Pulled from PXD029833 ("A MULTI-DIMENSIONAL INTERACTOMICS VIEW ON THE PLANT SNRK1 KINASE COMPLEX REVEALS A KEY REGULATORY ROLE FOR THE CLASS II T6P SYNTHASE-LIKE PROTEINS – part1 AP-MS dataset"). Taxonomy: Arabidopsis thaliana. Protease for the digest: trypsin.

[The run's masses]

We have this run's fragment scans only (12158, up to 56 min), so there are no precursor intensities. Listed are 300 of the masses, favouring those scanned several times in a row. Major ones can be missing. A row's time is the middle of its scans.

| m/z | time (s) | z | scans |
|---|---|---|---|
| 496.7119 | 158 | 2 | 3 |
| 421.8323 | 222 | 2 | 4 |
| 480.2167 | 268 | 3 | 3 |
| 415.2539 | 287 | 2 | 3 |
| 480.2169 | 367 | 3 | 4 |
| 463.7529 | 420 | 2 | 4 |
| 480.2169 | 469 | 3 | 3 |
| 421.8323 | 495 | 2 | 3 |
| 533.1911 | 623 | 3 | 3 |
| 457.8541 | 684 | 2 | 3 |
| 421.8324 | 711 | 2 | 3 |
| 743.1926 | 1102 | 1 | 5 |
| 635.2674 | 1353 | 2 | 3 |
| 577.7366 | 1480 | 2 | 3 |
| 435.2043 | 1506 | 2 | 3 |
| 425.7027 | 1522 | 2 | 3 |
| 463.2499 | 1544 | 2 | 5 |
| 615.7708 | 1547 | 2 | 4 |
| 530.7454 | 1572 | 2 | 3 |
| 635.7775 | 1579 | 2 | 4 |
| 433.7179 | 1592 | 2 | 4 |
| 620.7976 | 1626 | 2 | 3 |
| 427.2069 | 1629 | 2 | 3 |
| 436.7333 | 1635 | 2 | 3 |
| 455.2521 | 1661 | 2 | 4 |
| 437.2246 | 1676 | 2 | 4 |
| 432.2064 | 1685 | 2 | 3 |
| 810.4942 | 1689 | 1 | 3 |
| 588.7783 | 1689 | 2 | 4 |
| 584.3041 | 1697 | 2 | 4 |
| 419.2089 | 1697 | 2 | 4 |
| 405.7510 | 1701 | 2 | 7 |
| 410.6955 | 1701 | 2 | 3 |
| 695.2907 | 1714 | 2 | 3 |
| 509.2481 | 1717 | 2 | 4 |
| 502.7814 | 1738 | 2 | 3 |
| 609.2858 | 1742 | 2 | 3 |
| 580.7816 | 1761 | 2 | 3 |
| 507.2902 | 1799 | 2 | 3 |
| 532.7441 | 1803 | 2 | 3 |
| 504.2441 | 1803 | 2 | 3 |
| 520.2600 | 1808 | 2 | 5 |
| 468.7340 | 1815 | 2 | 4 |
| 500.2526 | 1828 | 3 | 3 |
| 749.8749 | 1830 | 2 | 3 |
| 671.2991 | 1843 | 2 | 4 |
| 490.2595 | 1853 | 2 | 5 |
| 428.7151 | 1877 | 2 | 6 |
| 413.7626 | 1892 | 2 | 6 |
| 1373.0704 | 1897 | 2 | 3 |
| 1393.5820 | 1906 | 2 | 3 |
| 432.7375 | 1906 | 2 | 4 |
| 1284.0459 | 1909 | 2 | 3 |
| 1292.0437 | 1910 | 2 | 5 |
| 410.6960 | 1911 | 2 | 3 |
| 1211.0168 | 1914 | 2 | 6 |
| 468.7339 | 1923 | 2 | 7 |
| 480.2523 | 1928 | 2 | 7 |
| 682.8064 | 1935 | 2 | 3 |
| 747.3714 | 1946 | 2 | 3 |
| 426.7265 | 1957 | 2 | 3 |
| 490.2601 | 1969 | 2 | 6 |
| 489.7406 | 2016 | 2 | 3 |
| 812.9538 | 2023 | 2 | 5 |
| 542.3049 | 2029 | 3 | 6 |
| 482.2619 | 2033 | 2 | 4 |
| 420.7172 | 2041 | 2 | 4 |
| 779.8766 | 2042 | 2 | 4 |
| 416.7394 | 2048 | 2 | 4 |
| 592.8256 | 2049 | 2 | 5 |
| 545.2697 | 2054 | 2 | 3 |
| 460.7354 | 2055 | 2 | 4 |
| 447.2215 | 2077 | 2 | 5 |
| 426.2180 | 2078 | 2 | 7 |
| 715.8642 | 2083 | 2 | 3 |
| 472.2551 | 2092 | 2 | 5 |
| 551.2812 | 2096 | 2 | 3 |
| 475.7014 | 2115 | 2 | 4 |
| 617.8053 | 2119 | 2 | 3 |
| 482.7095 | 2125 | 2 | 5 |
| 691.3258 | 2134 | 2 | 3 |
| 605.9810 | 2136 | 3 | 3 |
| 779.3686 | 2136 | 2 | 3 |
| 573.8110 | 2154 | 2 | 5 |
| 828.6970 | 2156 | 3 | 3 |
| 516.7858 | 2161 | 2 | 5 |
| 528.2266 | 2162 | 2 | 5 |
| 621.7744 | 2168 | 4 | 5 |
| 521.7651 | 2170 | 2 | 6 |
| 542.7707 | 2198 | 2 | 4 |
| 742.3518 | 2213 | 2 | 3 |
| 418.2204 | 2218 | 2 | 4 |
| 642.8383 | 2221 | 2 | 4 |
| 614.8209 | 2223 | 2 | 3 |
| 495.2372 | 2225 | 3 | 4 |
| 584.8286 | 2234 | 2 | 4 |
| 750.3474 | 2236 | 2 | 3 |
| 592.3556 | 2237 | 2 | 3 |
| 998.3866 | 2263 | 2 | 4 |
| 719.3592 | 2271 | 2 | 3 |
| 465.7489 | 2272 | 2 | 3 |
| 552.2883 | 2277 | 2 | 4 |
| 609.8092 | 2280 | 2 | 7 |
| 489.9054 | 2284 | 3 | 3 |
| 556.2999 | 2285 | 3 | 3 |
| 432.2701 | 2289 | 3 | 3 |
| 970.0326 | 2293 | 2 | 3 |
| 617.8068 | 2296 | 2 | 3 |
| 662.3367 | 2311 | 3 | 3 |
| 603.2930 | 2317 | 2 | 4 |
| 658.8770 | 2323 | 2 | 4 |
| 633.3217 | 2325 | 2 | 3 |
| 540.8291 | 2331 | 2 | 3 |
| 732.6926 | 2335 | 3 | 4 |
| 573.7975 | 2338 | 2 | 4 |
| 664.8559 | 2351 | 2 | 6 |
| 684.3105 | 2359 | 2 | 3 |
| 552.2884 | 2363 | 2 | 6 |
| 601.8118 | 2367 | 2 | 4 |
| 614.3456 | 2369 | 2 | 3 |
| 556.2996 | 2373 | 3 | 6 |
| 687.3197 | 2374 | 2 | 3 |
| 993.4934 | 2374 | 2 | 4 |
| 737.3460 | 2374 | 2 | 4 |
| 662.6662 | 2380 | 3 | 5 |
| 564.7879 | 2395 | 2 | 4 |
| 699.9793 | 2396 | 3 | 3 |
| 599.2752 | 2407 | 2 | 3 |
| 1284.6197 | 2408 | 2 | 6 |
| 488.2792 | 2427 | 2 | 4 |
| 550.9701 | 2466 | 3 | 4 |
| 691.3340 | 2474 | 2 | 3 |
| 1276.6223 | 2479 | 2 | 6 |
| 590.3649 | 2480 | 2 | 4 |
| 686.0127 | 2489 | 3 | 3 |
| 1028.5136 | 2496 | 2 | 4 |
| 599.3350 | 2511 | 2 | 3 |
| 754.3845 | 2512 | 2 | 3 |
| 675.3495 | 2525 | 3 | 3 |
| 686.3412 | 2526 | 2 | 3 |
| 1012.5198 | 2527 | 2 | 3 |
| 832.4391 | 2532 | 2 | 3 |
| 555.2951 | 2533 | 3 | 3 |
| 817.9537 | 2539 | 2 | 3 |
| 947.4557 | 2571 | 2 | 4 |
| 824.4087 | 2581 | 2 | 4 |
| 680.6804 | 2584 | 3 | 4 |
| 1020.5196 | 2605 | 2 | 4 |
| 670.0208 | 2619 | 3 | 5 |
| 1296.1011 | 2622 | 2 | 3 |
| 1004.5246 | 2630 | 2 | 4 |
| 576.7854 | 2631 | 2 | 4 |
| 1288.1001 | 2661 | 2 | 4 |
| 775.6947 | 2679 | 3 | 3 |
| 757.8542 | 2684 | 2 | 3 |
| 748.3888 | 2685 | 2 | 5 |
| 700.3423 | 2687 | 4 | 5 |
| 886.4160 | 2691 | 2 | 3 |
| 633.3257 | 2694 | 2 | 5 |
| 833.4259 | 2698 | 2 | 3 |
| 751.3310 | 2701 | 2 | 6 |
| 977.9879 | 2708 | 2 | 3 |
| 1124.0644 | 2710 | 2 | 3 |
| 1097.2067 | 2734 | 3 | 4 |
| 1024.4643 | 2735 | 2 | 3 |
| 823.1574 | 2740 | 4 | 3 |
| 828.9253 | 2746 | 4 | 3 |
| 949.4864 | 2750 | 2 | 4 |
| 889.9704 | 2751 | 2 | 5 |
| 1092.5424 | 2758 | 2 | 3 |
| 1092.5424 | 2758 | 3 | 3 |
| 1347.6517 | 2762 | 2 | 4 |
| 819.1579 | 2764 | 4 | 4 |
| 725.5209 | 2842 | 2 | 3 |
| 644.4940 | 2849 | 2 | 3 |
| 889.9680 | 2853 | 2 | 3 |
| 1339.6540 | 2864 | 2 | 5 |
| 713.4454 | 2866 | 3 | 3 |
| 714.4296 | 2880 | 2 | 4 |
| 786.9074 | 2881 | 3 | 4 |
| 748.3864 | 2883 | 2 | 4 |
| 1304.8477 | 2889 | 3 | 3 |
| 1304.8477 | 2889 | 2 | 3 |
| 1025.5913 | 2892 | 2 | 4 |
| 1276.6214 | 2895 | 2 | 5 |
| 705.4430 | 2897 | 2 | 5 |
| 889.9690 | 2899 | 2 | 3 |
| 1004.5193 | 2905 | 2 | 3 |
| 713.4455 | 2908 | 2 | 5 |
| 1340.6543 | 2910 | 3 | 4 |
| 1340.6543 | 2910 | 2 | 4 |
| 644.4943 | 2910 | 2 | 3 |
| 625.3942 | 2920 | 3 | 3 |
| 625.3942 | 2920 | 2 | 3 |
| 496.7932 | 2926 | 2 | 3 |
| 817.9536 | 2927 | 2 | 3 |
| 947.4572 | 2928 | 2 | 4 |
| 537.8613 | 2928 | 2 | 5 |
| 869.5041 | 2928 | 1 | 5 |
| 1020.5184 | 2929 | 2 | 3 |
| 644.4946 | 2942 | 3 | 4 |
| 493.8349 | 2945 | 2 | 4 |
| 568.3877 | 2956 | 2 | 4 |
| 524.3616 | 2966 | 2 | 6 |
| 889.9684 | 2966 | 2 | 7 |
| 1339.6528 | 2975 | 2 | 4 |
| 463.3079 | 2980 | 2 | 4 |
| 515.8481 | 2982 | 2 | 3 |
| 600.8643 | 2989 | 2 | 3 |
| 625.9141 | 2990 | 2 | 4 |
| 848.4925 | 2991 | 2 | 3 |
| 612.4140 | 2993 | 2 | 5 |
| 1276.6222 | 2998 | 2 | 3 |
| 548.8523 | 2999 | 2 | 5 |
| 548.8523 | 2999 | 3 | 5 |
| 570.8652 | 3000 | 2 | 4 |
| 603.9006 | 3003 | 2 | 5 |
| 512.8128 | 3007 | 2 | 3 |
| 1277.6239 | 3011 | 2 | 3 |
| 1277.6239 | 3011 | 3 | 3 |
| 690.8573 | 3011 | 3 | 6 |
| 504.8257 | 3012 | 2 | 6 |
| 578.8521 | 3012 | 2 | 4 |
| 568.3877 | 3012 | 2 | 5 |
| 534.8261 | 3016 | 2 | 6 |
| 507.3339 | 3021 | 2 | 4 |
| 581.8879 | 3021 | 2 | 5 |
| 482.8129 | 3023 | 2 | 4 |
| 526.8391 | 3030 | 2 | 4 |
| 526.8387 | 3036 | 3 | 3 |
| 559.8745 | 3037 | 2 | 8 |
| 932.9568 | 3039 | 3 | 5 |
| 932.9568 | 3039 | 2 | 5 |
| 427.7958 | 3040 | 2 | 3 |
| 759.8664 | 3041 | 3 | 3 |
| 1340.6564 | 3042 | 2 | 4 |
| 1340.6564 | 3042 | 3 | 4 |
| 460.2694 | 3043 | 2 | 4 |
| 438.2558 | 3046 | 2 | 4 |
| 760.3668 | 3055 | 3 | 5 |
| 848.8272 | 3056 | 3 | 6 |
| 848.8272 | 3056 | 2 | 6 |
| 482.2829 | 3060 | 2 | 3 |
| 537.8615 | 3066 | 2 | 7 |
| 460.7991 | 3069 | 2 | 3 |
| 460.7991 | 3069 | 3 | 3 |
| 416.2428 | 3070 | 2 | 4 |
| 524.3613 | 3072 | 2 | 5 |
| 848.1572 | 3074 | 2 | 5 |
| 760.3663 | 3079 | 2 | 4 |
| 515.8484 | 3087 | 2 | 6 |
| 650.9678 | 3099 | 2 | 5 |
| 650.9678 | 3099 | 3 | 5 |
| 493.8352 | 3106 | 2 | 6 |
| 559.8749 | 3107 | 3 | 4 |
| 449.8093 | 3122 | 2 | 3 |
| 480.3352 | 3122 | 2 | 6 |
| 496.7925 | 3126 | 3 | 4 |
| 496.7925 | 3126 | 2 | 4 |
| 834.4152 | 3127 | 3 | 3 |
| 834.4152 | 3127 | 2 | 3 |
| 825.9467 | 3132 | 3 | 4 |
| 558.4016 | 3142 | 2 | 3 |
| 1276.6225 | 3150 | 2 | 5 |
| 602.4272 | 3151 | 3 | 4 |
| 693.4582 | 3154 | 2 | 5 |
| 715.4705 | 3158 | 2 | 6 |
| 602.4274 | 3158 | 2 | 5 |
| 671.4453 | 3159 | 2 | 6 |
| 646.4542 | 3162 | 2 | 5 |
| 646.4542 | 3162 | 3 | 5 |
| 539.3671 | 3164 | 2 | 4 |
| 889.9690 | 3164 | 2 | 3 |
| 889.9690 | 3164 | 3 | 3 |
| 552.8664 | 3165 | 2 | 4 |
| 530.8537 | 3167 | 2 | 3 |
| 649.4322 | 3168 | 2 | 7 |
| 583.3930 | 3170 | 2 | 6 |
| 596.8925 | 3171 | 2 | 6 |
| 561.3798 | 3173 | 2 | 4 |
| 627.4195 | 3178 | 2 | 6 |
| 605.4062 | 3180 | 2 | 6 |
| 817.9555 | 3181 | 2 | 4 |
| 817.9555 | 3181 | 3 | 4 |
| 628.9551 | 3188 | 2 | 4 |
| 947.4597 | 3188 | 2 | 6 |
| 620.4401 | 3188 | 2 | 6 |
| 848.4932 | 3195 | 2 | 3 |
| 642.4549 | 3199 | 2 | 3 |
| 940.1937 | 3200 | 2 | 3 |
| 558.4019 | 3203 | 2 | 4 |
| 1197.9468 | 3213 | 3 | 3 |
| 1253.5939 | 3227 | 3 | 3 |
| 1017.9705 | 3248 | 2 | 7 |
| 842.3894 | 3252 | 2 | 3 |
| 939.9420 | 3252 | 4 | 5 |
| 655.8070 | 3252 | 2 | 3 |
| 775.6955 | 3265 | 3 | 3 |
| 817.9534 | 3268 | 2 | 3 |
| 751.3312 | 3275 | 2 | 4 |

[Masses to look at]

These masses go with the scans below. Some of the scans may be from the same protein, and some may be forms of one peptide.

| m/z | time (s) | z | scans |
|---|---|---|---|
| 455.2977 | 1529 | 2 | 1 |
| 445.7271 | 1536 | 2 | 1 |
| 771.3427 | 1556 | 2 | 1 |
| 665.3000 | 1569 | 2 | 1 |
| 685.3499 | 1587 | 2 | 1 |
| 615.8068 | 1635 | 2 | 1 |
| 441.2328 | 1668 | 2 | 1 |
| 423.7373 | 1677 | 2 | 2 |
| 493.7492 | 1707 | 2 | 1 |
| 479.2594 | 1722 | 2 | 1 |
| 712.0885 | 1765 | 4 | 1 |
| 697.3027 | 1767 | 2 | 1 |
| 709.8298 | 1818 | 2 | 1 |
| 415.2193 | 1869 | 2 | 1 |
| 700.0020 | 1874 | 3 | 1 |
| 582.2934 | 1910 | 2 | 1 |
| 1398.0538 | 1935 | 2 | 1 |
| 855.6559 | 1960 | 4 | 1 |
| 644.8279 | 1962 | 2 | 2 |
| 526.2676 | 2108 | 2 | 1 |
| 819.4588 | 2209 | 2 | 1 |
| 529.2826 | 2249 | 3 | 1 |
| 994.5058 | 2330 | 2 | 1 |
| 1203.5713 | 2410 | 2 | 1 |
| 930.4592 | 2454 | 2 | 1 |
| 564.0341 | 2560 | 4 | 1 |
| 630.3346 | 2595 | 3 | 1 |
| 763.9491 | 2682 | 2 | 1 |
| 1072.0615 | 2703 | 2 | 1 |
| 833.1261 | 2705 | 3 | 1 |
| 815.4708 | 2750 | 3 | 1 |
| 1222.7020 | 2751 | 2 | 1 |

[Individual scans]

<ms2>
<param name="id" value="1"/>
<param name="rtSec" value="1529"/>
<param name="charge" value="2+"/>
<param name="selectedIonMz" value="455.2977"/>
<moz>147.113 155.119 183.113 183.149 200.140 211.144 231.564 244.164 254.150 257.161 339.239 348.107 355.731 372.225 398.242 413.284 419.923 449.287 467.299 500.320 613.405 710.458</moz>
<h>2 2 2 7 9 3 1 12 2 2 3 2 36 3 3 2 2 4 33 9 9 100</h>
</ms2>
Peak assignments:
y1: 147.113
y2: 244.164
y3: 372.225
y4: 500.320
y5: 613.405
y6: 710.458
y6 2+: 355.731
b2: 200.140
b2-NH3: 183.113
int(PL-CO): 183.149
int(PL): 211.144
int(KQ): 257.161
int(KPL): 339.239
int(PLKQ): 467.299
Assignment: AKPLKQPK (99%)

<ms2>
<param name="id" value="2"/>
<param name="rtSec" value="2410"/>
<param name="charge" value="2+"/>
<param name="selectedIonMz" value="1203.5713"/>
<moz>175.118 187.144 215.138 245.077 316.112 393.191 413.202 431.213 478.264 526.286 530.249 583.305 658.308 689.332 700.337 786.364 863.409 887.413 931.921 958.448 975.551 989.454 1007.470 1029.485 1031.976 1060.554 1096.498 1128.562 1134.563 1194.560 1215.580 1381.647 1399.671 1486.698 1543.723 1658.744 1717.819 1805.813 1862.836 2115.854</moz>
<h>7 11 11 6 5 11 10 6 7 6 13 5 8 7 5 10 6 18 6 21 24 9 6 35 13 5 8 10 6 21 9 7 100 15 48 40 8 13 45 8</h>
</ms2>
Peak assignments:
y1: 175.118
y3: 393.191
y4: 530.249
y5: 658.308
y6: 786.364
y7: 887.413
y8: 958.448
y9: 1029.485
y10: 1128.562
y11: 1215.580
y13: 1399.671
y13 2+: 700.337
y14: 1486.698
y15: 1543.723
y16: 1658.744
y17: 1805.813
y18: 1862.836
y18 2+: 931.921
y20 2+: 1031.976
y21 2+: 1096.498
b2: 215.138
b4: 431.213
b8: 863.409
b10: 1007.470
y13-H2O: 1381.647
b4-H2O: 413.202
b5-H2O: 526.286
b6-H2O: 583.305
b10-H2O: 989.454
a2: 187.144
precursor-H2O 2+: 1194.560
Assignment: TLESLGFDGSPSSVAATQQHSMR (99%)

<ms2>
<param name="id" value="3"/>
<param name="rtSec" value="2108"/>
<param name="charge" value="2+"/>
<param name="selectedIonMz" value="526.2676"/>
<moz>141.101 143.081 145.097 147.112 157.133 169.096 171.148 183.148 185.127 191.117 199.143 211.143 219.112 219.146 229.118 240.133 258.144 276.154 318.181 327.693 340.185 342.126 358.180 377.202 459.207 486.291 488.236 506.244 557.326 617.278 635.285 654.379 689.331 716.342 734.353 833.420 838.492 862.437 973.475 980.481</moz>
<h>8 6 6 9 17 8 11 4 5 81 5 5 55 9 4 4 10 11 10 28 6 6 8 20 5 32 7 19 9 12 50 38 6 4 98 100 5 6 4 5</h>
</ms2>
Peak assignments:
y1: 147.112
y2: 276.154
y3: 377.202
y4: 506.244
y5: 635.285
y6: 734.353
y7: 833.420
y8: 980.481
b2: 219.112
b3: 318.181
y2-H2O: 258.144
y4-H2O: 488.236
y5-H2O: 617.278
y6-H2O: 716.342
a2: 191.117
int(VV-CO): 171.148
int(VV): 199.143
int(VE): 229.118
int(VEET): 459.207
Assignment: AFVVEETEK (99%)

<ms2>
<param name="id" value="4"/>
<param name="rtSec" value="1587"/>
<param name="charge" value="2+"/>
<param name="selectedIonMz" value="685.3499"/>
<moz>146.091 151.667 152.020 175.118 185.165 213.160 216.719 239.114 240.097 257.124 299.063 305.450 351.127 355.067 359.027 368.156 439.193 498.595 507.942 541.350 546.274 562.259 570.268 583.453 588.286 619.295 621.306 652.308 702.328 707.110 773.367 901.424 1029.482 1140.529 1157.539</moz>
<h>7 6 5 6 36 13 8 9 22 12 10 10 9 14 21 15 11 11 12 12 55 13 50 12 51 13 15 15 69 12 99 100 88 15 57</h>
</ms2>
Peak assignments:
y1: 175.118
y7: 588.286
y8: 702.328
y9: 773.367
y10: 901.424
y11: 1029.482
y12: 1157.539
b2: 213.160
a2: 185.165
int(QQ): 257.124
Assignment: IVQQQANGGGGGQR (99%)

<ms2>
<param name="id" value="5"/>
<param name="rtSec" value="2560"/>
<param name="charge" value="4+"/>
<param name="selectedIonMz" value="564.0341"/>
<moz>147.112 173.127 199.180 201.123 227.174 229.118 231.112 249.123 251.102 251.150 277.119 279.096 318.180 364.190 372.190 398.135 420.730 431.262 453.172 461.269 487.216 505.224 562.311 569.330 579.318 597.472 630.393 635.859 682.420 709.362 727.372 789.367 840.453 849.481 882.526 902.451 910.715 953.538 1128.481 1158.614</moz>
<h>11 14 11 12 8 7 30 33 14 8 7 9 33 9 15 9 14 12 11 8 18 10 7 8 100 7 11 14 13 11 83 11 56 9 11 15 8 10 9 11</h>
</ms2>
Peak assignments:
y1: 147.112
y4: 461.269
y6: 727.372
y6 2+: 364.190
y7: 840.453
y7 2+: 420.730
y8: 953.538
y10 2+: 579.318
y11 2+: 635.859
b2: 277.119
b4: 505.224
y6-H2O: 709.362
b3-H2O: 372.190
b4-H2O: 487.216
a2: 249.123
int(SI-CO): 173.127
int(II-CO): 199.180
int(SI): 201.123
int(II): 227.174
int(LD): 229.118
int(DY-CO): 251.102
int(IH): 251.150
int(DY): 279.096
int(IGF): 318.180
int(IGFI): 431.262
int(HEDA): 453.172
Assignment: EFLDYNNSIGFIIHEDAKK (99%)

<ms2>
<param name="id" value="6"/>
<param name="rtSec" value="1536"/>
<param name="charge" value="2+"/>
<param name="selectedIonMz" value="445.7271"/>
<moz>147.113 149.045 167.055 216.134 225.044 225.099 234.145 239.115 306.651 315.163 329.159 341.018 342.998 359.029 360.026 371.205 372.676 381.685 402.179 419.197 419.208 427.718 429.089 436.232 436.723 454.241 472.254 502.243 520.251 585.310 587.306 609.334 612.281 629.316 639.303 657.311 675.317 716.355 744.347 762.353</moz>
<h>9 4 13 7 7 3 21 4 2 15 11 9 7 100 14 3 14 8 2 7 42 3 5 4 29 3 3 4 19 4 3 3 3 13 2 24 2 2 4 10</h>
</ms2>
Peak assignments:
y1: 147.113
y2: 234.145
y3: 371.205
y4: 472.254
b3: 419.208
b4: 520.251
b5: 657.311
b5 2+: 329.159
b6: 744.347
b6 2+: 372.676
y2-H2O: 216.134
y4-H2O: 454.241
b3-NH3: 402.179
b4-H2O: 502.243
b5-H2O: 639.303
a5: 629.316
a6: 716.355
precursor-H2O 2+: 436.723
int(HS): 225.099
int(TH): 239.115
Assignment: RFDTHSK (95%)

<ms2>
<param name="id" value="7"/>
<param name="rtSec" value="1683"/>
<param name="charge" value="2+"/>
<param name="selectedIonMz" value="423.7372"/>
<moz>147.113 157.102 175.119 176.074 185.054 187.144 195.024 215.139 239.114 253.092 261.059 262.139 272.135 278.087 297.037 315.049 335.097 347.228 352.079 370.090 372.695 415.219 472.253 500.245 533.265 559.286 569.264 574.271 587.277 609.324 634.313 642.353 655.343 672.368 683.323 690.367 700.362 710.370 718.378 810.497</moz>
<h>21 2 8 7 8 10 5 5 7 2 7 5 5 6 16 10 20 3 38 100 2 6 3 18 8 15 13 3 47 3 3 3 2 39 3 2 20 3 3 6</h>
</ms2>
Peak assignments:
y1: 147.113
y3: 347.228
y6: 690.367
b2: 272.135
b4: 500.245
b5: 587.277
b6: 700.362
b5-H2O: 569.264
a4: 472.253
a5: 559.286
a6: 672.368
Assignment: RDVESLK (65%)

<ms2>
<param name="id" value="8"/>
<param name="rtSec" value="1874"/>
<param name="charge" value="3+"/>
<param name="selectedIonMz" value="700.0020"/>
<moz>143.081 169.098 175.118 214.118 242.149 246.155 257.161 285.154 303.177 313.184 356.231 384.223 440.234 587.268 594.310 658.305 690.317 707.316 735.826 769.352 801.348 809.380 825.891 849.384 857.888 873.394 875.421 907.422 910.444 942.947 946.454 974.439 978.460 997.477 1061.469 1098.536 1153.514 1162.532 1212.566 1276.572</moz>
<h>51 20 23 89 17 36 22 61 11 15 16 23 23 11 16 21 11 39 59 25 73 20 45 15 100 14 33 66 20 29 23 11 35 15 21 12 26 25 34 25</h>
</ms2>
Peak assignments:
y1: 175.118
y2: 303.177
y3: 440.234
y4: 587.268
y5: 658.305
y7: 873.394
y8: 974.439
y9: 1061.469
y10: 1162.532
y11: 1276.572
y12 2+: 707.316
y13 2+: 735.826
y14 2+: 801.348
y15 2+: 857.888
y16 2+: 907.422
y17 2+: 942.947
y18 2+: 978.460
b2: 143.081
b3: 214.118
b4: 285.154
b5: 384.223
y5-CH4SO: 594.310
y8-CH4SO: 910.444
y9-CH4SO: 997.477
y11-CH4SO: 1212.566
y14-CH4SO 2+: 769.352
y15-CH4SO 2+: 825.891
y15-NH3 2+: 849.384
y16-CH4SO 2+: 875.421
y18-CH4SO 2+: 946.454
a4: 257.161
a5: 356.231
int(AAV): 242.149
int(AAAV): 313.184
Assignment: AAAAVLMGHNTSTSQAM[+15.9949]HQR (99%)

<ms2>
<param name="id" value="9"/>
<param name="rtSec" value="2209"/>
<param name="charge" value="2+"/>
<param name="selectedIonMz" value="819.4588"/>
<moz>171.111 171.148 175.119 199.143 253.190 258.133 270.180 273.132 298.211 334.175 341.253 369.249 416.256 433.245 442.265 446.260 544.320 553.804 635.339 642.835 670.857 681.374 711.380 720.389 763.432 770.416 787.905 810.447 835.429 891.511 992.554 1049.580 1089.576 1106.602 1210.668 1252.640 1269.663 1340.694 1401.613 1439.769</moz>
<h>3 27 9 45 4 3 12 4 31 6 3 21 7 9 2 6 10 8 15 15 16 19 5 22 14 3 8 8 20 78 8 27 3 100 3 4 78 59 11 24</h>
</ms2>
Peak assignments:
y1: 175.119
y3: 416.256
y4: 544.320
y5: 681.374
y7: 891.511
y7 2+: 446.260
y8: 992.554
y9: 1049.580
y10: 1106.602
y10 2+: 553.804
y11: 1269.663
y11 2+: 635.339
y12: 1340.694
y12 2+: 670.857
y13: 1439.769
y13 2+: 720.389
b2: 199.143
b3: 298.211
b4: 369.249
y10-NH3: 1089.576
y11-NH3: 1252.640
y13-H2O 2+: 711.380
a2: 171.148
a4: 341.253
precursor-H2O 2+: 810.447
int(VA): 171.111
int(VVA): 270.180
int(VAY): 334.175
int(VVAY): 433.245
Assignment: VVVAYGGTPIHQQLR (99%)

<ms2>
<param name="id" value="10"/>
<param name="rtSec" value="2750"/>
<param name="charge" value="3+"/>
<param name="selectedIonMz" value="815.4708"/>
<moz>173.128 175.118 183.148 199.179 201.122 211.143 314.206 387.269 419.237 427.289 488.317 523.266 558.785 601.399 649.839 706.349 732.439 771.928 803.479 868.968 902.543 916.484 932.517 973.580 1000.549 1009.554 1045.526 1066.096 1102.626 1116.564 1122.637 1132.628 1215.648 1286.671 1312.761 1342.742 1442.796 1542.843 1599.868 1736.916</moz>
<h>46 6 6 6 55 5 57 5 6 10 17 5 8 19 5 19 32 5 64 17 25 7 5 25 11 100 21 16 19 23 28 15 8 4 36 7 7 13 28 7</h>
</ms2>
Peak assignments:
y1: 175.118
y3: 387.269
y4: 488.317
y5: 601.399
y6: 732.439
y7: 803.479
y9: 973.580
y10: 1102.626
y12: 1312.761
y15: 1599.868
y16: 1736.916
y16 2+: 868.968
y19 2+: 1009.554
y20 2+: 1066.096
y21 2+: 1122.637
b2: 201.122
b3: 314.206
b4: 427.289
b9: 902.543
b11: 1132.628
b15: 1542.843
b15 2+: 771.928
y19-H2O 2+: 1000.549
a2: 173.128
int(IP-CO): 183.148
int(IP): 211.143
int(PIAH): 419.237
Assignment: TVLIPIAHGTEPLEAVAMITVLR (99%)

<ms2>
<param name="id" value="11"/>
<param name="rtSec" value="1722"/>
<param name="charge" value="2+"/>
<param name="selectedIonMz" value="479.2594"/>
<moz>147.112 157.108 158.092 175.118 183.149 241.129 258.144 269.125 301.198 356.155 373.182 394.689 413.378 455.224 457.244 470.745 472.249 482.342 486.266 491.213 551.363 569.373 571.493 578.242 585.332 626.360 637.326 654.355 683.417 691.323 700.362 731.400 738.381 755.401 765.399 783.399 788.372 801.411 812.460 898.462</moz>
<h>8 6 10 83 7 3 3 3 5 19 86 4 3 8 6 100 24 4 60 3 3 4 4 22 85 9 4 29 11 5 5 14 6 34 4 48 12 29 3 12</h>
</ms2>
Peak assignments:
y1: 175.118
y4: 472.249
y5: 585.332
y6: 700.362
y7: 801.411
b3: 373.182
b4: 486.266
b6: 654.355
b7: 783.399
y1-H2O: 157.108
y1-NH3: 158.092
y4-NH3: 455.224
b2-NH3: 241.129
b3-NH3: 356.155
b6-NH3: 637.326
a6: 626.360
a7: 755.401
precursor-NH3 2+: 470.745
Assignment: RTDLPAER (99%)

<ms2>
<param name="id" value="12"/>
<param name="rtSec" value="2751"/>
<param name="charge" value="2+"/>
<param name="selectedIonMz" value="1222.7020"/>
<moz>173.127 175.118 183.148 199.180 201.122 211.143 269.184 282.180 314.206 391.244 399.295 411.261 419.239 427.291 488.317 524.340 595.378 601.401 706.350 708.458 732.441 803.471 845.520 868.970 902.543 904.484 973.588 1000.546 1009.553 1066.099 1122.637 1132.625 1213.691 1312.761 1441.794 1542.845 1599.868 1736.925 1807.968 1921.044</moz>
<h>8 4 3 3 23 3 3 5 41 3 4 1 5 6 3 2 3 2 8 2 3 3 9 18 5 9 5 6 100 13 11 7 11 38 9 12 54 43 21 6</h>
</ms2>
Same neutral mass as scan 10, at another charge and at about the same time. Recurring here: that scan's y9, y12, y15, y16, y16 2+, y19 2+, y20 2+ and y21 2+.
Peak assignments:
y1: 175.118
y4: 488.317
y5: 601.401
y6: 732.441
y7: 803.471
y9: 973.588
y12: 1312.761
y13: 1441.794
y15: 1599.868
y16: 1736.925
y16 2+: 868.970
y17: 1807.968
y17 2+: 904.484
y18: 1921.044
y19 2+: 1009.553
y20 2+: 1066.099
y21 2+: 1122.637
b2: 201.122
b3: 314.206
b4: 427.291
b5: 524.340
b7: 708.458
b8: 845.520
b9: 902.543
b11: 1132.625
b15: 1542.845
y19-H2O 2+: 1000.546
a2: 173.127
a4: 399.295
precursor-H2O 2+: 1213.691
int(IP-CO): 183.148
int(IP): 211.143
int(PIA): 282.180
int(PIAH): 419.239
Assignment: TVLIPIAHGTEPLEAVAMITVLR (99%)

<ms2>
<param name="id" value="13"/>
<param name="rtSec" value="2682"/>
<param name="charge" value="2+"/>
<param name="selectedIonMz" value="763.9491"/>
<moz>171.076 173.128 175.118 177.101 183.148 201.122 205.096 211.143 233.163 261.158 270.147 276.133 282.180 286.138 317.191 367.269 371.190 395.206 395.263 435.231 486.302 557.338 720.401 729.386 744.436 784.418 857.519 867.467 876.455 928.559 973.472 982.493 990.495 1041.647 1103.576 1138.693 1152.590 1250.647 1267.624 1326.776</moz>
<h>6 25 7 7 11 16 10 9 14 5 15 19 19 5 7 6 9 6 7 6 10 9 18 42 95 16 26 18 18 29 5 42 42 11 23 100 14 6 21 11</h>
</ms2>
Peak assignments:
y1: 175.118
y3: 435.231
y6: 744.436
y7: 857.519
y8: 928.559
y9: 1041.647
y10: 1138.693
y12: 1326.776
b2: 201.122
b3-H2O: 270.147
b4-H2O: 371.190
a2: 173.128
int(PL-CO): 183.148
int(PL): 211.143
int(PLA): 282.180
int(STP): 286.138
int(PLAI): 395.263
Assignment: SLSTPLAIPLVYPR (99%)

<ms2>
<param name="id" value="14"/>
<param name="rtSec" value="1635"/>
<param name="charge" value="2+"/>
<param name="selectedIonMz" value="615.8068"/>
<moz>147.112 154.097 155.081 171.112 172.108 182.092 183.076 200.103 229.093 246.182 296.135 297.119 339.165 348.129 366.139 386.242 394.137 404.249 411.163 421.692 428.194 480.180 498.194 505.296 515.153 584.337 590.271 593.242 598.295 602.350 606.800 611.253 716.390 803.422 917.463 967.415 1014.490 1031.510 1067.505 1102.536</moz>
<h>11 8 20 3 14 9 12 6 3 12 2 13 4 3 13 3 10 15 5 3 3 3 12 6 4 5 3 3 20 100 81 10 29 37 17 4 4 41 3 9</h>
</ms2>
Peak assignments:
y1: 147.112
y2: 246.182
y4: 404.249
y5: 505.296
y6: 602.350
y7: 716.390
y8: 803.422
y9: 917.463
y10: 1031.510
y11: 1102.536
b2: 200.103
y4-H2O: 386.242
y6-H2O: 584.337
y10-NH3: 1014.490
b2-H2O: 182.092
b2-NH3: 183.076
b3-H2O: 296.135
b3-NH3: 297.119
b4-NH3: 411.163
b5-NH3: 498.194
b6-H2O: 611.253
b10-H2O: 967.415
a2: 172.108
precursor-H2O 2+: 606.800
int(NN): 229.093
Assignment: QANNSNPTGTVK (99%)

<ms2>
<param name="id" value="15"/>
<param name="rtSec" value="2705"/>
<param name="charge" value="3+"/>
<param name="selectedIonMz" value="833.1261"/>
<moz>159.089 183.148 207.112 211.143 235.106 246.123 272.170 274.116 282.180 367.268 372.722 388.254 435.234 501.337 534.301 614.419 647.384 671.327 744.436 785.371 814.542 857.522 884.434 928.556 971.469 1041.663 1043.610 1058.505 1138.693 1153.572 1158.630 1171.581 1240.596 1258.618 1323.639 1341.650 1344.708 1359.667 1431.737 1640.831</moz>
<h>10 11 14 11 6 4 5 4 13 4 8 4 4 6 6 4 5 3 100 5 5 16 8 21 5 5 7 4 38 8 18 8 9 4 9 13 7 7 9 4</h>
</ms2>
Compared with scan 13, this peptide measures about 970.47 Da heavier. Recurring here: scan 13's y3, y6, y7, y8 and y10. Shifted by that mass: that scan's b2 to 1171.581 (b10 here).
Peak assignments:
y2: 272.170
y3: 435.234
y4: 534.301
y5: 647.384
y6: 744.436
y6 2+: 372.722
y7: 857.522
y8: 928.556
y10: 1138.693
b2: 235.106
b6: 785.371
b7: 884.434
b8: 971.469
b9: 1058.505
b10: 1171.581
b11: 1258.618
b12: 1359.667
b15: 1640.831
b10-H2O: 1153.572
b11-H2O: 1240.596
b12-H2O: 1341.650
b12-H2O 2+: 671.327
a2: 207.112
int(PL-CO): 183.148
int(PL): 211.143
int(PLA): 282.180
W immonium: 159.089
Assignment: SFWINHVSSLSTPLAIPLVYPR (99%)

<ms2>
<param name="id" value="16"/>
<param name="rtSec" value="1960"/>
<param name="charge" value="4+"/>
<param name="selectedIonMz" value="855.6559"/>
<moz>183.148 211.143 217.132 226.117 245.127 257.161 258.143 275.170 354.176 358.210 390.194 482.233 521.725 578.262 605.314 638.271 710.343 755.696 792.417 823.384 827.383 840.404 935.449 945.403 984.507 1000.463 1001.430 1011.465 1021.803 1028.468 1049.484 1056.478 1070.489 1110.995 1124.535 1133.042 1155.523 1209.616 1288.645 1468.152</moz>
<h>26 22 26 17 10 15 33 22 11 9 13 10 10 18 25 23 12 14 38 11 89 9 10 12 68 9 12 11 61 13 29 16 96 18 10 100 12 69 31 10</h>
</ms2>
Peak assignments:
y2: 275.170
y3: 390.194
y8: 984.507
y10: 1209.616
y10 2+: 605.314
y18 2+: 1133.042
y18 3+: 755.696
y27 3+: 1070.489
y28 4+: 827.383
b2: 211.143
b3: 358.210
b11: 1155.523
b11 2+: 578.262
b15 2+: 823.384
y2-H2O: 257.161
y2-NH3: 258.143
y18-NH3 2+: 1124.535
b18-H2O 2+: 1028.468
a2: 183.148
int(PF-CO): 217.132
int(QP): 226.117
int(PF): 245.127
int(QPQ): 354.176
int(QPQQ): 482.233
int(PQQQID): 710.343
Assignment: LPFGGSM[+15.9949]SPHQPQQHQYHHPQPQQQIDQK (90%)

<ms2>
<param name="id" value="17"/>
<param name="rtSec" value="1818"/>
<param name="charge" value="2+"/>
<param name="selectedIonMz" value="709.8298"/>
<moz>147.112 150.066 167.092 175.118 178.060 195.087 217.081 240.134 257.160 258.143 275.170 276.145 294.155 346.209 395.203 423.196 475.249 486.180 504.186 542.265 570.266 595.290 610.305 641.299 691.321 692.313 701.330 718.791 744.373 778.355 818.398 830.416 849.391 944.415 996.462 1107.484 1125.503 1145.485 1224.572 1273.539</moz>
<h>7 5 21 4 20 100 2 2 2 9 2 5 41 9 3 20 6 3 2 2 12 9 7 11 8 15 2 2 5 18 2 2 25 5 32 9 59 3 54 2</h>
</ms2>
Peak assignments:
y1: 147.112
y2: 275.170
y3: 346.209
y4: 475.249
y6: 691.321
y7: 778.355
y8: 849.391
y9: 996.462
y10: 1125.503
y11: 1224.572
b2: 195.087
b3: 294.155
b4: 423.196
b5: 570.266
b6: 641.299
b9: 944.415
y2-H2O: 257.160
y2-NH3: 258.143
y10-H2O: 1107.484
b3-H2O: 276.145
a2: 167.092
a4: 395.203
int(SE): 217.081
Assignment: GHVEFASSEEAQK (99%)

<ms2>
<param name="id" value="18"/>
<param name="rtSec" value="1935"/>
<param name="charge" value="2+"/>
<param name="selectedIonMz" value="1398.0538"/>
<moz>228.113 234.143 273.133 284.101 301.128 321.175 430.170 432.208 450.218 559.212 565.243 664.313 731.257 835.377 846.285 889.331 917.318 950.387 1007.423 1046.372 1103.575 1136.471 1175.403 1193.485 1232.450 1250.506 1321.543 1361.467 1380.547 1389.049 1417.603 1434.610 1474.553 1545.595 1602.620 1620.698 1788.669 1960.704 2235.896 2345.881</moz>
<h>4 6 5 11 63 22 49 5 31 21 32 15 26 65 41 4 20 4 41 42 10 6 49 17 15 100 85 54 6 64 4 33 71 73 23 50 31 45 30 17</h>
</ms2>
Peak assignments:
y2: 234.143
y3: 321.175
y4: 450.218
y5: 565.243
y6: 664.313
y8: 835.377
y10: 1007.423
y11: 1136.471
y12: 1193.485
y13: 1250.506
y14: 1321.543
y15: 1434.610
y17: 1620.698
b2: 301.128
b3: 430.170
b4: 559.212
b6: 731.257
b7: 846.285
b8: 917.318
b9: 1046.372
b10: 1175.403
b12: 1361.467
b13: 1474.553
b14: 1545.595
b15: 1602.620
b17: 1788.669
b19: 1960.704
b23: 2345.881
y4-H2O: 432.208
y15-NH3: 1417.603
a2: 273.133
a8: 889.331
precursor-H2O 2+: 1389.049
Assignment: YHEEGDDAEEGEIAGGEGDGNVDESSK (99%)

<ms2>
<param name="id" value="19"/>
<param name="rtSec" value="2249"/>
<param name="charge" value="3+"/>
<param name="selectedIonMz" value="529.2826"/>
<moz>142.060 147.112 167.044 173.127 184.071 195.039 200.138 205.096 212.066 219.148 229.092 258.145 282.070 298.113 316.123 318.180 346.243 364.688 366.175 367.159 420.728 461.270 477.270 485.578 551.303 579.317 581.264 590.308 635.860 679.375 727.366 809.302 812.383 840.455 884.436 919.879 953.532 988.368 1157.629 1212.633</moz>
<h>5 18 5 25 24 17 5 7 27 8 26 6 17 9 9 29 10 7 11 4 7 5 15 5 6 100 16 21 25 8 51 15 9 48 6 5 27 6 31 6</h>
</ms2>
Against scan 5, the neutral mass is about 667.28 Da lighter. Recurring here: that scan's y1, y4, y6, y7, y7 2+, y8, y10 2+ and y11 2+.
Peak assignments:
y1: 147.112
y3: 346.243
y4: 461.270
y5: 590.308
y6: 727.366
y7: 840.455
y7 2+: 420.728
y8: 953.532
y8 2+: 477.270
y10: 1157.629
y10 2+: 579.317
y11 2+: 635.860
y12 2+: 679.375
b2: 229.092
b3: 316.123
b2-NH3: 212.066
b3-H2O: 298.113
int(AK): 200.138
int(GF): 205.096
int(SIG): 258.145
int(IGF): 318.180
Assignment: NNSIGFIIHEDAKK (99%)

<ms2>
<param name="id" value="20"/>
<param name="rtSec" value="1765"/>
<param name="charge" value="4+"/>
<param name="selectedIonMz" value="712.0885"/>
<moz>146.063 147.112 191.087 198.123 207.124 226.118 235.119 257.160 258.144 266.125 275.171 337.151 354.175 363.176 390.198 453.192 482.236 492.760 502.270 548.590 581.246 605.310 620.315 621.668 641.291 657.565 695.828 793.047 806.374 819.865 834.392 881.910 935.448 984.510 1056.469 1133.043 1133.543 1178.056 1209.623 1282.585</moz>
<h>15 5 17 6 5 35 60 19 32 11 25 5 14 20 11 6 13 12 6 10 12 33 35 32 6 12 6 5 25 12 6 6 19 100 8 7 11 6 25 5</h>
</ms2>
Against scan 16, this peptide measures about 574.27 Da lighter. Recurring here: that scan's y2, y3, y8, y10, y10 2+ and y18 2+. Shifted by that mass: that scan's b11 to 581.246 (b5 here).
Peak assignments:
y1: 147.112
y2: 275.171
y3: 390.198
y8: 984.510
y8 2+: 492.760
y10: 1209.623
y10 2+: 605.310
y18 2+: 1133.043
y21 4+: 657.565
b4: 453.192
b5: 581.246
y2-H2O: 257.160
y2-NH3: 258.144
a2: 191.087
int(QP-CO): 198.123
int(PH-CO): 207.124
int(QP): 226.118
int(PH): 235.119
int(HQ): 266.125
int(QPQ): 354.175
int(PHQ): 363.176
int(QPQQ): 482.236
y18 2+ 13C: 1133.543
Assignment: MSPHQPQQHQYHHPQPQQQIDQK (90%)

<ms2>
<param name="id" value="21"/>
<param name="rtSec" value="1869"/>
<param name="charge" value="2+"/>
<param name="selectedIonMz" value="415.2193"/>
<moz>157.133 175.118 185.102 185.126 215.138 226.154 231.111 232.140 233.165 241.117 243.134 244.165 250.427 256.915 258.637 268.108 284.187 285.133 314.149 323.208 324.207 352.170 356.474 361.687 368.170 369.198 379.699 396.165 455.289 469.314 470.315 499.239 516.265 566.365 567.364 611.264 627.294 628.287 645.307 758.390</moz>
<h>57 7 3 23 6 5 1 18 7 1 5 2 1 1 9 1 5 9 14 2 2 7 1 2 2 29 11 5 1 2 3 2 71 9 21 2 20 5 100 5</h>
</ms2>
Peak assignments:
y1: 175.118
y2: 232.140
y3: 369.198
y4: 516.265
y4 2+: 258.637
y5: 645.307
y6: 758.390
y6 2+: 379.699
b2: 185.126
y3-NH3: 352.170
y4-NH3: 499.239
y5-H2O: 627.294
y5-NH3: 628.287
y5-H2O 2+: 314.149
a2: 157.133
int(LE-CO): 215.138
int(LE): 243.134
int(FH): 285.133
Assignment: ALEFHGR (99%)

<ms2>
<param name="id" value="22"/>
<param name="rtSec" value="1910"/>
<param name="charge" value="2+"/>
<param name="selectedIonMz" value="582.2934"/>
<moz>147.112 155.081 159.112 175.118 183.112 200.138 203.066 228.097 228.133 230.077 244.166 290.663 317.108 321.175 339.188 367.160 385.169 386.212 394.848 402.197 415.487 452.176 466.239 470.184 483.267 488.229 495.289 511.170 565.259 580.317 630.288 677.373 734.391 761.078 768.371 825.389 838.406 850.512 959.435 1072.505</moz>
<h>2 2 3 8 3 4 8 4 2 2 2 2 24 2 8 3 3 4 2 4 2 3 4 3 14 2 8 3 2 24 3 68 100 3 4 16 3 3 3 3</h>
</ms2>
Peak assignments:
y1: 175.118
y3: 386.212
y4: 483.267
y5: 580.317
y5 2+: 290.663
y6: 677.373
y6 2+: 339.188
y7: 734.391
b2: 203.066
b3: 317.108
y4-NH3: 466.239
b5-NH3: 470.184
int(GP): 155.081
int(NI-CO): 200.138
int(NI): 228.133
int(DN): 230.077
Assignment: SDNIGPPPPNR (99%)

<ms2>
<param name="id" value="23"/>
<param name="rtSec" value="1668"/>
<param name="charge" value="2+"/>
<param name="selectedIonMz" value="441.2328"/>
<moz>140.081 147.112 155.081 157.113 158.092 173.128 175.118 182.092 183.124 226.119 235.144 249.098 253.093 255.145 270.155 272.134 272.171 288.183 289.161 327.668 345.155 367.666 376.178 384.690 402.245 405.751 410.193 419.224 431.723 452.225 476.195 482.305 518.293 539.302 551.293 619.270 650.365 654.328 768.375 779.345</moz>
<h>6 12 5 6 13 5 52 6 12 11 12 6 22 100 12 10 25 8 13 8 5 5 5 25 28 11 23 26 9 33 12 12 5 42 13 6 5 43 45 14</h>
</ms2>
Peak assignments:
y1: 175.118
y2: 289.161
y3: 402.245
y4: 539.302
y4 2+: 270.155
y5: 654.328
y5 2+: 327.668
y6: 768.375
y6 2+: 384.690
y1-NH3: 158.092
y2-NH3: 272.134
y6-NH3 2+: 376.178
int(DH): 253.093
Assignment: INDHLNR (99%)

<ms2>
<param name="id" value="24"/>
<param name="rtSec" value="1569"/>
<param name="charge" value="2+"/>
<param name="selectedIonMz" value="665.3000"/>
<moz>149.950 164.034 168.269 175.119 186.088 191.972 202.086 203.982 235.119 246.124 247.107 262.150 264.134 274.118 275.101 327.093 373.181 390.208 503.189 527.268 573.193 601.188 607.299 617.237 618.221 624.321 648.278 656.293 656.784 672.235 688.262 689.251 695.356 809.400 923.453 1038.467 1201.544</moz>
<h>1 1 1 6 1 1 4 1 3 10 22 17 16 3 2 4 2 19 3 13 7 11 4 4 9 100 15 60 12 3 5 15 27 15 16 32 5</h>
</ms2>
Peak assignments:
y1: 175.119
y2: 262.150
y3: 390.208
y4: 527.268
y5: 624.321
y6: 695.356
y7: 809.400
y9: 1038.467
y10: 1201.544
y3-NH3: 373.181
y5-NH3: 607.299
b2-H2O: 274.118
b2-NH3: 275.101
b4-H2O: 503.189
b5-H2O: 617.237
b5-NH3: 618.221
b6-H2O: 688.262
b6-NH3: 689.251
a2: 264.134
precursor-H2O 2+: 656.293
precursor-NH3 2+: 656.784
int(NA): 186.088
int(PH): 235.119
Assignment: QYDNNAPHQSR (99%)

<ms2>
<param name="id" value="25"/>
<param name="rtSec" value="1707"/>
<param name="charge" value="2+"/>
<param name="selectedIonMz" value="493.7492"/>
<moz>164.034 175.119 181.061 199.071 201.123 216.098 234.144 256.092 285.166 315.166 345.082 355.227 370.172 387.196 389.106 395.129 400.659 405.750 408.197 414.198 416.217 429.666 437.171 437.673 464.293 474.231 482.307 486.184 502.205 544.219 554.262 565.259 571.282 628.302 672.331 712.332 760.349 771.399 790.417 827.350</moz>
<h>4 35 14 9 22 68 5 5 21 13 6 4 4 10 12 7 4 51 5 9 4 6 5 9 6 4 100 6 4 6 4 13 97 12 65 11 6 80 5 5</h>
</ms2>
Peak assignments:
y1: 175.119
y3: 387.196
y4: 474.231
y5: 571.282
y6: 672.331
y7: 771.399
b2: 216.098
b3: 315.166
b4: 416.217
y3-NH3: 370.172
y5-NH3: 554.262
b2-NH3: 199.071
int(VT): 201.123
Assignment: SQVTPSPDR (99%)

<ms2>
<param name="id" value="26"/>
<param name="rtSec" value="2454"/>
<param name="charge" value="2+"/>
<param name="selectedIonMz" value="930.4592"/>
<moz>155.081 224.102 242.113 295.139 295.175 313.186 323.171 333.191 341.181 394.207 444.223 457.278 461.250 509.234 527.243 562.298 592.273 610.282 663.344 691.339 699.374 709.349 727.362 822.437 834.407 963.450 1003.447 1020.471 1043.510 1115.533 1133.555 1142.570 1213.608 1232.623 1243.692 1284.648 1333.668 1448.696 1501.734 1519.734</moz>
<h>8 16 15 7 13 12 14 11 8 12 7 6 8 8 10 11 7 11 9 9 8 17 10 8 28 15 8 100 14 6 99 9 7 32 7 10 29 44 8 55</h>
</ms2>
Peak assignments:
y2: 333.191
y3: 461.250
y4: 562.298
y5: 663.344
y7: 834.407
y8: 963.450
y9: 1020.471
y10: 1133.555
y11: 1232.623
y12: 1333.668
y13: 1448.696
y14: 1519.734
b2: 155.081
b3: 242.113
b4: 341.181
b6: 527.243
b8: 727.362
y3-NH3: 444.223
y9-NH3: 1003.447
y14-H2O: 1501.734
b3-H2O: 224.102
b4-H2O: 323.171
b5-H2O: 394.207
b6-H2O: 509.234
b7-H2O: 610.282
b8-H2O: 709.349
b9-H2O: 822.437
a4: 313.186
Assignment: GPSVADTVIGEGNTTQWK (99%)

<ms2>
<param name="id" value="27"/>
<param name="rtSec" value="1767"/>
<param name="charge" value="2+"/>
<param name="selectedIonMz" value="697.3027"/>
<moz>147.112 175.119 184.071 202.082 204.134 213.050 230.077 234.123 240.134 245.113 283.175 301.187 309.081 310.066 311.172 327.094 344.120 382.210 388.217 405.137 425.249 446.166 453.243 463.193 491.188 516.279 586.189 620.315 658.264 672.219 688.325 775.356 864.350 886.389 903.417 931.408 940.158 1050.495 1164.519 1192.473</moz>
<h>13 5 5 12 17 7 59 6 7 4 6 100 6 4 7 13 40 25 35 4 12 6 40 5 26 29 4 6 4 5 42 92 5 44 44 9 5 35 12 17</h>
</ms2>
Peak assignments:
y1: 147.112
y2: 204.134
y3: 301.187
y4: 388.217
y6: 516.279
y8: 688.325
y9: 775.356
y10: 903.417
y12: 1164.519
b2: 230.077
b3: 344.120
b4: 491.188
y3-H2O: 283.175
y10-NH3: 886.389
b2-NH3: 213.050
b3-NH3: 327.094
a2: 202.082
a4: 463.193
Assignment: NDNFQSGDGASPGK (99%)

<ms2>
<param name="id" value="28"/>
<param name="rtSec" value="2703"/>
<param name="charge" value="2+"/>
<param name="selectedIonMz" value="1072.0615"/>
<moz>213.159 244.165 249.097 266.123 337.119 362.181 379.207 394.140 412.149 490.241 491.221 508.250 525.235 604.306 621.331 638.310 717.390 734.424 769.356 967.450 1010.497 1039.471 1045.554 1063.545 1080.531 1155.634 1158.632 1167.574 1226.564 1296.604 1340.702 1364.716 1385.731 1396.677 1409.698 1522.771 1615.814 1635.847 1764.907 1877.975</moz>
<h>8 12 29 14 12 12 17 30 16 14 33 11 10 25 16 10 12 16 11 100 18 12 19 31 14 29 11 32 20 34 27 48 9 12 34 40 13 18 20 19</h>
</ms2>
Peak assignments:
y5: 638.310
y6: 769.356
y8: 967.450
y9: 1080.531
y10: 1167.574
y11: 1296.604
y12: 1409.698
y13: 1522.771
y14: 1635.847
y15: 1764.907
y16: 1877.975
b2: 266.123
b3: 379.207
b4: 508.250
b5: 621.331
b6: 734.424
b2-NH3: 249.097
b3-NH3: 362.181
b4-H2O: 490.241
b4-NH3: 491.221
b5-NH3: 604.306
b6-NH3: 717.390
b9-H2O: 1045.554
b10-H2O: 1158.632
precursor-NH3 2+: 1063.545
Assignment: QHLEILLESIPTMFQESK (99%)

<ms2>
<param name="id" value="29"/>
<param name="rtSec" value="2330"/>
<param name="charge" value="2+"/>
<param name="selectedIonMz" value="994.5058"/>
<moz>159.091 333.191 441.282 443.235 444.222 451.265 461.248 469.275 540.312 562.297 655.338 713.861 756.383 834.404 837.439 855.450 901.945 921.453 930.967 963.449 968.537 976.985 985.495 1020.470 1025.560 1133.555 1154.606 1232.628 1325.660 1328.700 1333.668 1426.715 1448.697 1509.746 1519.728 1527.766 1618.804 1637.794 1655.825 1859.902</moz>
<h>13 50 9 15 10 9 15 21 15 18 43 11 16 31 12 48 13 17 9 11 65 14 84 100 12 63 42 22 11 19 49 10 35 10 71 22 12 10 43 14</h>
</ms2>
Compared with scan 26, this peptide measures about 128.09 Da heavier. The peaks in common include scan 26's y7, y8, y9, y10, y11, y12, y13 and y14. Moved by the same mass: that scan's b4 to 469.275 (b5 here), b6 to 655.338 (b7 here), b8 to 855.450 (b9 here).
Peak assignments:
y2: 333.191
y3: 461.248
y4: 562.297
y7: 834.404
y8: 963.449
y9: 1020.470
y10: 1133.555
y11: 1232.628
y12: 1333.668
y13: 1448.697
y14: 1519.728
y15: 1618.804
y17 2+: 901.945
y18: 1859.902
b5: 469.275
b6: 540.312
b7: 655.338
b8: 756.383
b9: 855.450
b10: 968.537
b11: 1025.560
b12: 1154.606
b14: 1325.660
b15: 1426.715
b15 2+: 713.861
b16: 1527.766
b17: 1655.825
b18 2+: 921.453
y3-H2O: 443.235
y3-NH3: 444.222
b5-H2O: 451.265
b9-H2O: 837.439
b16-H2O: 1509.746
b17-H2O: 1637.794
a5: 441.282
precursor-H2O 2+: 985.495
W immonium: 159.091
Assignment: KGPSVADTVIGEGNTTQWK (99%)

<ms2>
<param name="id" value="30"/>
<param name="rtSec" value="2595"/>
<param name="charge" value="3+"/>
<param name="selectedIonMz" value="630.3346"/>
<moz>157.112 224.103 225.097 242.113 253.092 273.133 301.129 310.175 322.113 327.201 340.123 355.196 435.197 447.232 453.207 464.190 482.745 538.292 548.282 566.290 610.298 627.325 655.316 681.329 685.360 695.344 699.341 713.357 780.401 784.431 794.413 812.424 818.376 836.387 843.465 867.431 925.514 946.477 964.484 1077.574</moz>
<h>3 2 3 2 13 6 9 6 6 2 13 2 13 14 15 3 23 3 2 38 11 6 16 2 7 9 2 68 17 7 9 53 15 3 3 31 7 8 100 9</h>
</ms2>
Peak assignments:
y2: 310.175
y3: 447.232
y4: 610.298
y6: 780.401
y7: 867.431
y8: 964.484
y8 2+: 482.745
y9: 1077.574
b2: 253.092
b3: 340.123
b4: 453.207
b5: 566.290
b6: 713.357
b7: 812.424
b8: 925.514
y8-H2O: 946.477
b3-H2O: 322.113
b4-H2O: 435.197
b5-H2O: 548.282
b6-H2O: 695.344
b7-H2O: 794.413
a2: 225.097
a5: 538.292
a6: 685.360
a7: 784.431
int(PSG-H2O): 224.103
int(PSG): 242.113
int(YH-CO): 273.133
int(YH): 301.129
int(LPSG): 355.196
int(YHY): 464.190
int(PSGIYH): 655.316
Assignment: DHSILFVLPSGIYHYK (99%)

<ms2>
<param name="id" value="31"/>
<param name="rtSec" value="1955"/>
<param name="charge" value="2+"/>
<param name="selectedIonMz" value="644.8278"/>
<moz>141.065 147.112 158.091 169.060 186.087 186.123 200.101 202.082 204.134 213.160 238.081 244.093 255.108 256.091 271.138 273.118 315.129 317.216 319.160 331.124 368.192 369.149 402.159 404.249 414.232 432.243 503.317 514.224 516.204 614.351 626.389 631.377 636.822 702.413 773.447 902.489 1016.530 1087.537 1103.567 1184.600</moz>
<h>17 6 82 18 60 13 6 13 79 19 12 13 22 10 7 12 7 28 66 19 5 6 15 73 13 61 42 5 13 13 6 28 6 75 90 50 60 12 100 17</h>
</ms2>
Peak assignments:
y1: 147.112
y2: 204.134
y3: 317.216
y4: 404.249
y5: 503.317
y6: 631.377
y7: 702.413
y8: 773.447
y9: 902.489
y10: 1016.530
y11: 1103.567
b2: 186.087
b3: 273.118
b5: 516.204
y2-H2O: 186.123
y6-NH3: 614.351
b2-NH3: 169.060
b3-H2O: 255.108
b3-NH3: 256.091
b4-H2O: 369.149
a2: 158.091
int(AQ): 200.101
int(SN): 202.082
int(NE): 244.093
int(AAQ): 271.138
int(NEA): 315.129
int(SNE): 331.124
int(ASNE): 402.159
Assignment: NASNEAAQVSIGK (99%)

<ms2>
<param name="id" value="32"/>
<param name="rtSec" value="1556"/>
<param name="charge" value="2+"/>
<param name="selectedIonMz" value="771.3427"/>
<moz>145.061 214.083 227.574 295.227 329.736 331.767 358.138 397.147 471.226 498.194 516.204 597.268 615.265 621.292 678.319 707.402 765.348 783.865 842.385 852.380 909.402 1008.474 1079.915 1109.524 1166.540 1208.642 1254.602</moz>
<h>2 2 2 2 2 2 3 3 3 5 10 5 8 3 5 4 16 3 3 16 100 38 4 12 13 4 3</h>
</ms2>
Peak assignments:
y7: 621.292
y8: 678.319
y9: 765.348
y10: 852.380
y11: 909.402
y12: 1008.474
y13: 1109.524
y14: 1166.540
b2: 145.061
b3-H2O: 214.083
b5-H2O: 358.138
b7-H2O: 516.204
b8-H2O: 615.265
Assignment: GSSGSGTVGSSGSGTGGSR (99%)

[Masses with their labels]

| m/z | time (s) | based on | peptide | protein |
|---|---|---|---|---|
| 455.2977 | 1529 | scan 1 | AKPLKQPK | F9L1.21 protein (Q9XI42) |
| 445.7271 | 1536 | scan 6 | RFDTHSK | RPN11 |
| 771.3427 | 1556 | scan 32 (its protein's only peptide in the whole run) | GSSGSGTVGSSGSGTGGSR | CPK3 (rests on one peptide) |
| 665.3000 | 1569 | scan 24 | QYDNNAPHQSR | FIPS5 |
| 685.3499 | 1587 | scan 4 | IVQQQANGGGGGQR | F8M12.11 |
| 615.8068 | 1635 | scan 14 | QANNSNPTGTVK | AHL13 |
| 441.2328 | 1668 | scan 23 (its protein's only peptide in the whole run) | INDHLNR | At1g50920 (rests on one peptide) |
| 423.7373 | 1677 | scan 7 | RDVESLK (uncertain) | PDIL5-1, if the peptide is right |
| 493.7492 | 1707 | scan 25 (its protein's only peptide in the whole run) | SQVTPSPDR | GAMMACAL2 (rests on one peptide) |
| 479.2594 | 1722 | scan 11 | RTDLPAER | SAP130A |
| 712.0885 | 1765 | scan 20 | MSPHQPQQHQYHHPQPQQQIDQK | AHL13 |
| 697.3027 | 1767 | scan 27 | NDNFQSGDGASPGK | RRM domain-containing protein (A0A178VK17) |
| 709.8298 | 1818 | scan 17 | GHVEFASSEEAQK | NUCL1 |
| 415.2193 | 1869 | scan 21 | ALEFHGR | NUCL1 |
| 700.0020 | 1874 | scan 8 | AAAAVLMGHNTSTSQAM[+15.9949]HQR | AHL13 |
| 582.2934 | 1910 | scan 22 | SDNIGPPPPNR | hypothetical protein (A0A654E8D7) |
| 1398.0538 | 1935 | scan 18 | YHEEGDDAEEGEIAGGEGDGNVDESSK | EIF4E1 |
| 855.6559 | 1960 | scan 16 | LPFGGSM[+15.9949]SPHQPQQHQYHHPQPQQQIDQK | AHL13 |
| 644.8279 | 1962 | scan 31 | NASNEAAQVSIGK | EIF4E1 |
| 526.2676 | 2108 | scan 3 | AFVVEETEK | PDIL5-1 |
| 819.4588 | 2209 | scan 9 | VVVAYGGTPIHQQLR | RH11 |
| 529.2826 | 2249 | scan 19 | NNSIGFIIHEDAKK | EIF4E1 |
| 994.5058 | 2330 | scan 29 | KGPSVADTVIGEGNTTQWK | SEC23B |
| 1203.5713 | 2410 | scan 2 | TLESLGFDGSPSSVAATQQHSMR | AHL13 |
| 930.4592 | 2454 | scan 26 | GPSVADTVIGEGNTTQWK | SEC23B |
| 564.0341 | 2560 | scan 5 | EFLDYNNSIGFIIHEDAKK | EIF4E1 |
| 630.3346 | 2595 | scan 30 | DHSILFVLPSGIYHYK | KINB1 |
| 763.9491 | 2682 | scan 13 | SLSTPLAIPLVYPR | SEC24B (or a close relative) |
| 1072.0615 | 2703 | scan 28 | QHLEILLESIPTMFQESK | SEC24B |
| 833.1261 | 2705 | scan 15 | SFWINHVSSLSTPLAIPLVYPR | SEC24B |
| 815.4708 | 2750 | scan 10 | TVLIPIAHGTEPLEAVAMITVLR | DJ1A |
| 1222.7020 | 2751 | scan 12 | TVLIPIAHGTEPLEAVAMITVLR | DJ1A |

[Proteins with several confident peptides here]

- Scans 2, 8, 14, 16 and 20: 5 peptides of AT-hook motif nuclear-localized protein 13 (AHL13, Q940I0). These scans cover residues 51-122 and 265-276 of its 439 residues.
- Scans 5, 18, 19 and 31: 4 peptides of Eukaryotic translation initiation factor 4E-1 (EIF4E1, O23252). These scans cover residues 27-53, 190-202 and 206-224 of its 235 residues.
- Scans 13, 15 and 28: 3 peptides of Protein transport protein SEC24 B (SEC24B, Q9M291). These scans cover residues 597-614 and 929-950 of its 1096 residues. 1 of the peptides could also come from a close relative.
- Scans 17 and 21: 2 peptides of Nucleolin 1 (NUCL1, Q9FVQ1). These scans cover residues 341-360 of its 557 residues.
- Scans 26 and 29: 2 peptides of Protein transport protein SEC23 B (SEC23B, Q8H0S3). These scans cover residues 448-466 of its 783 residues.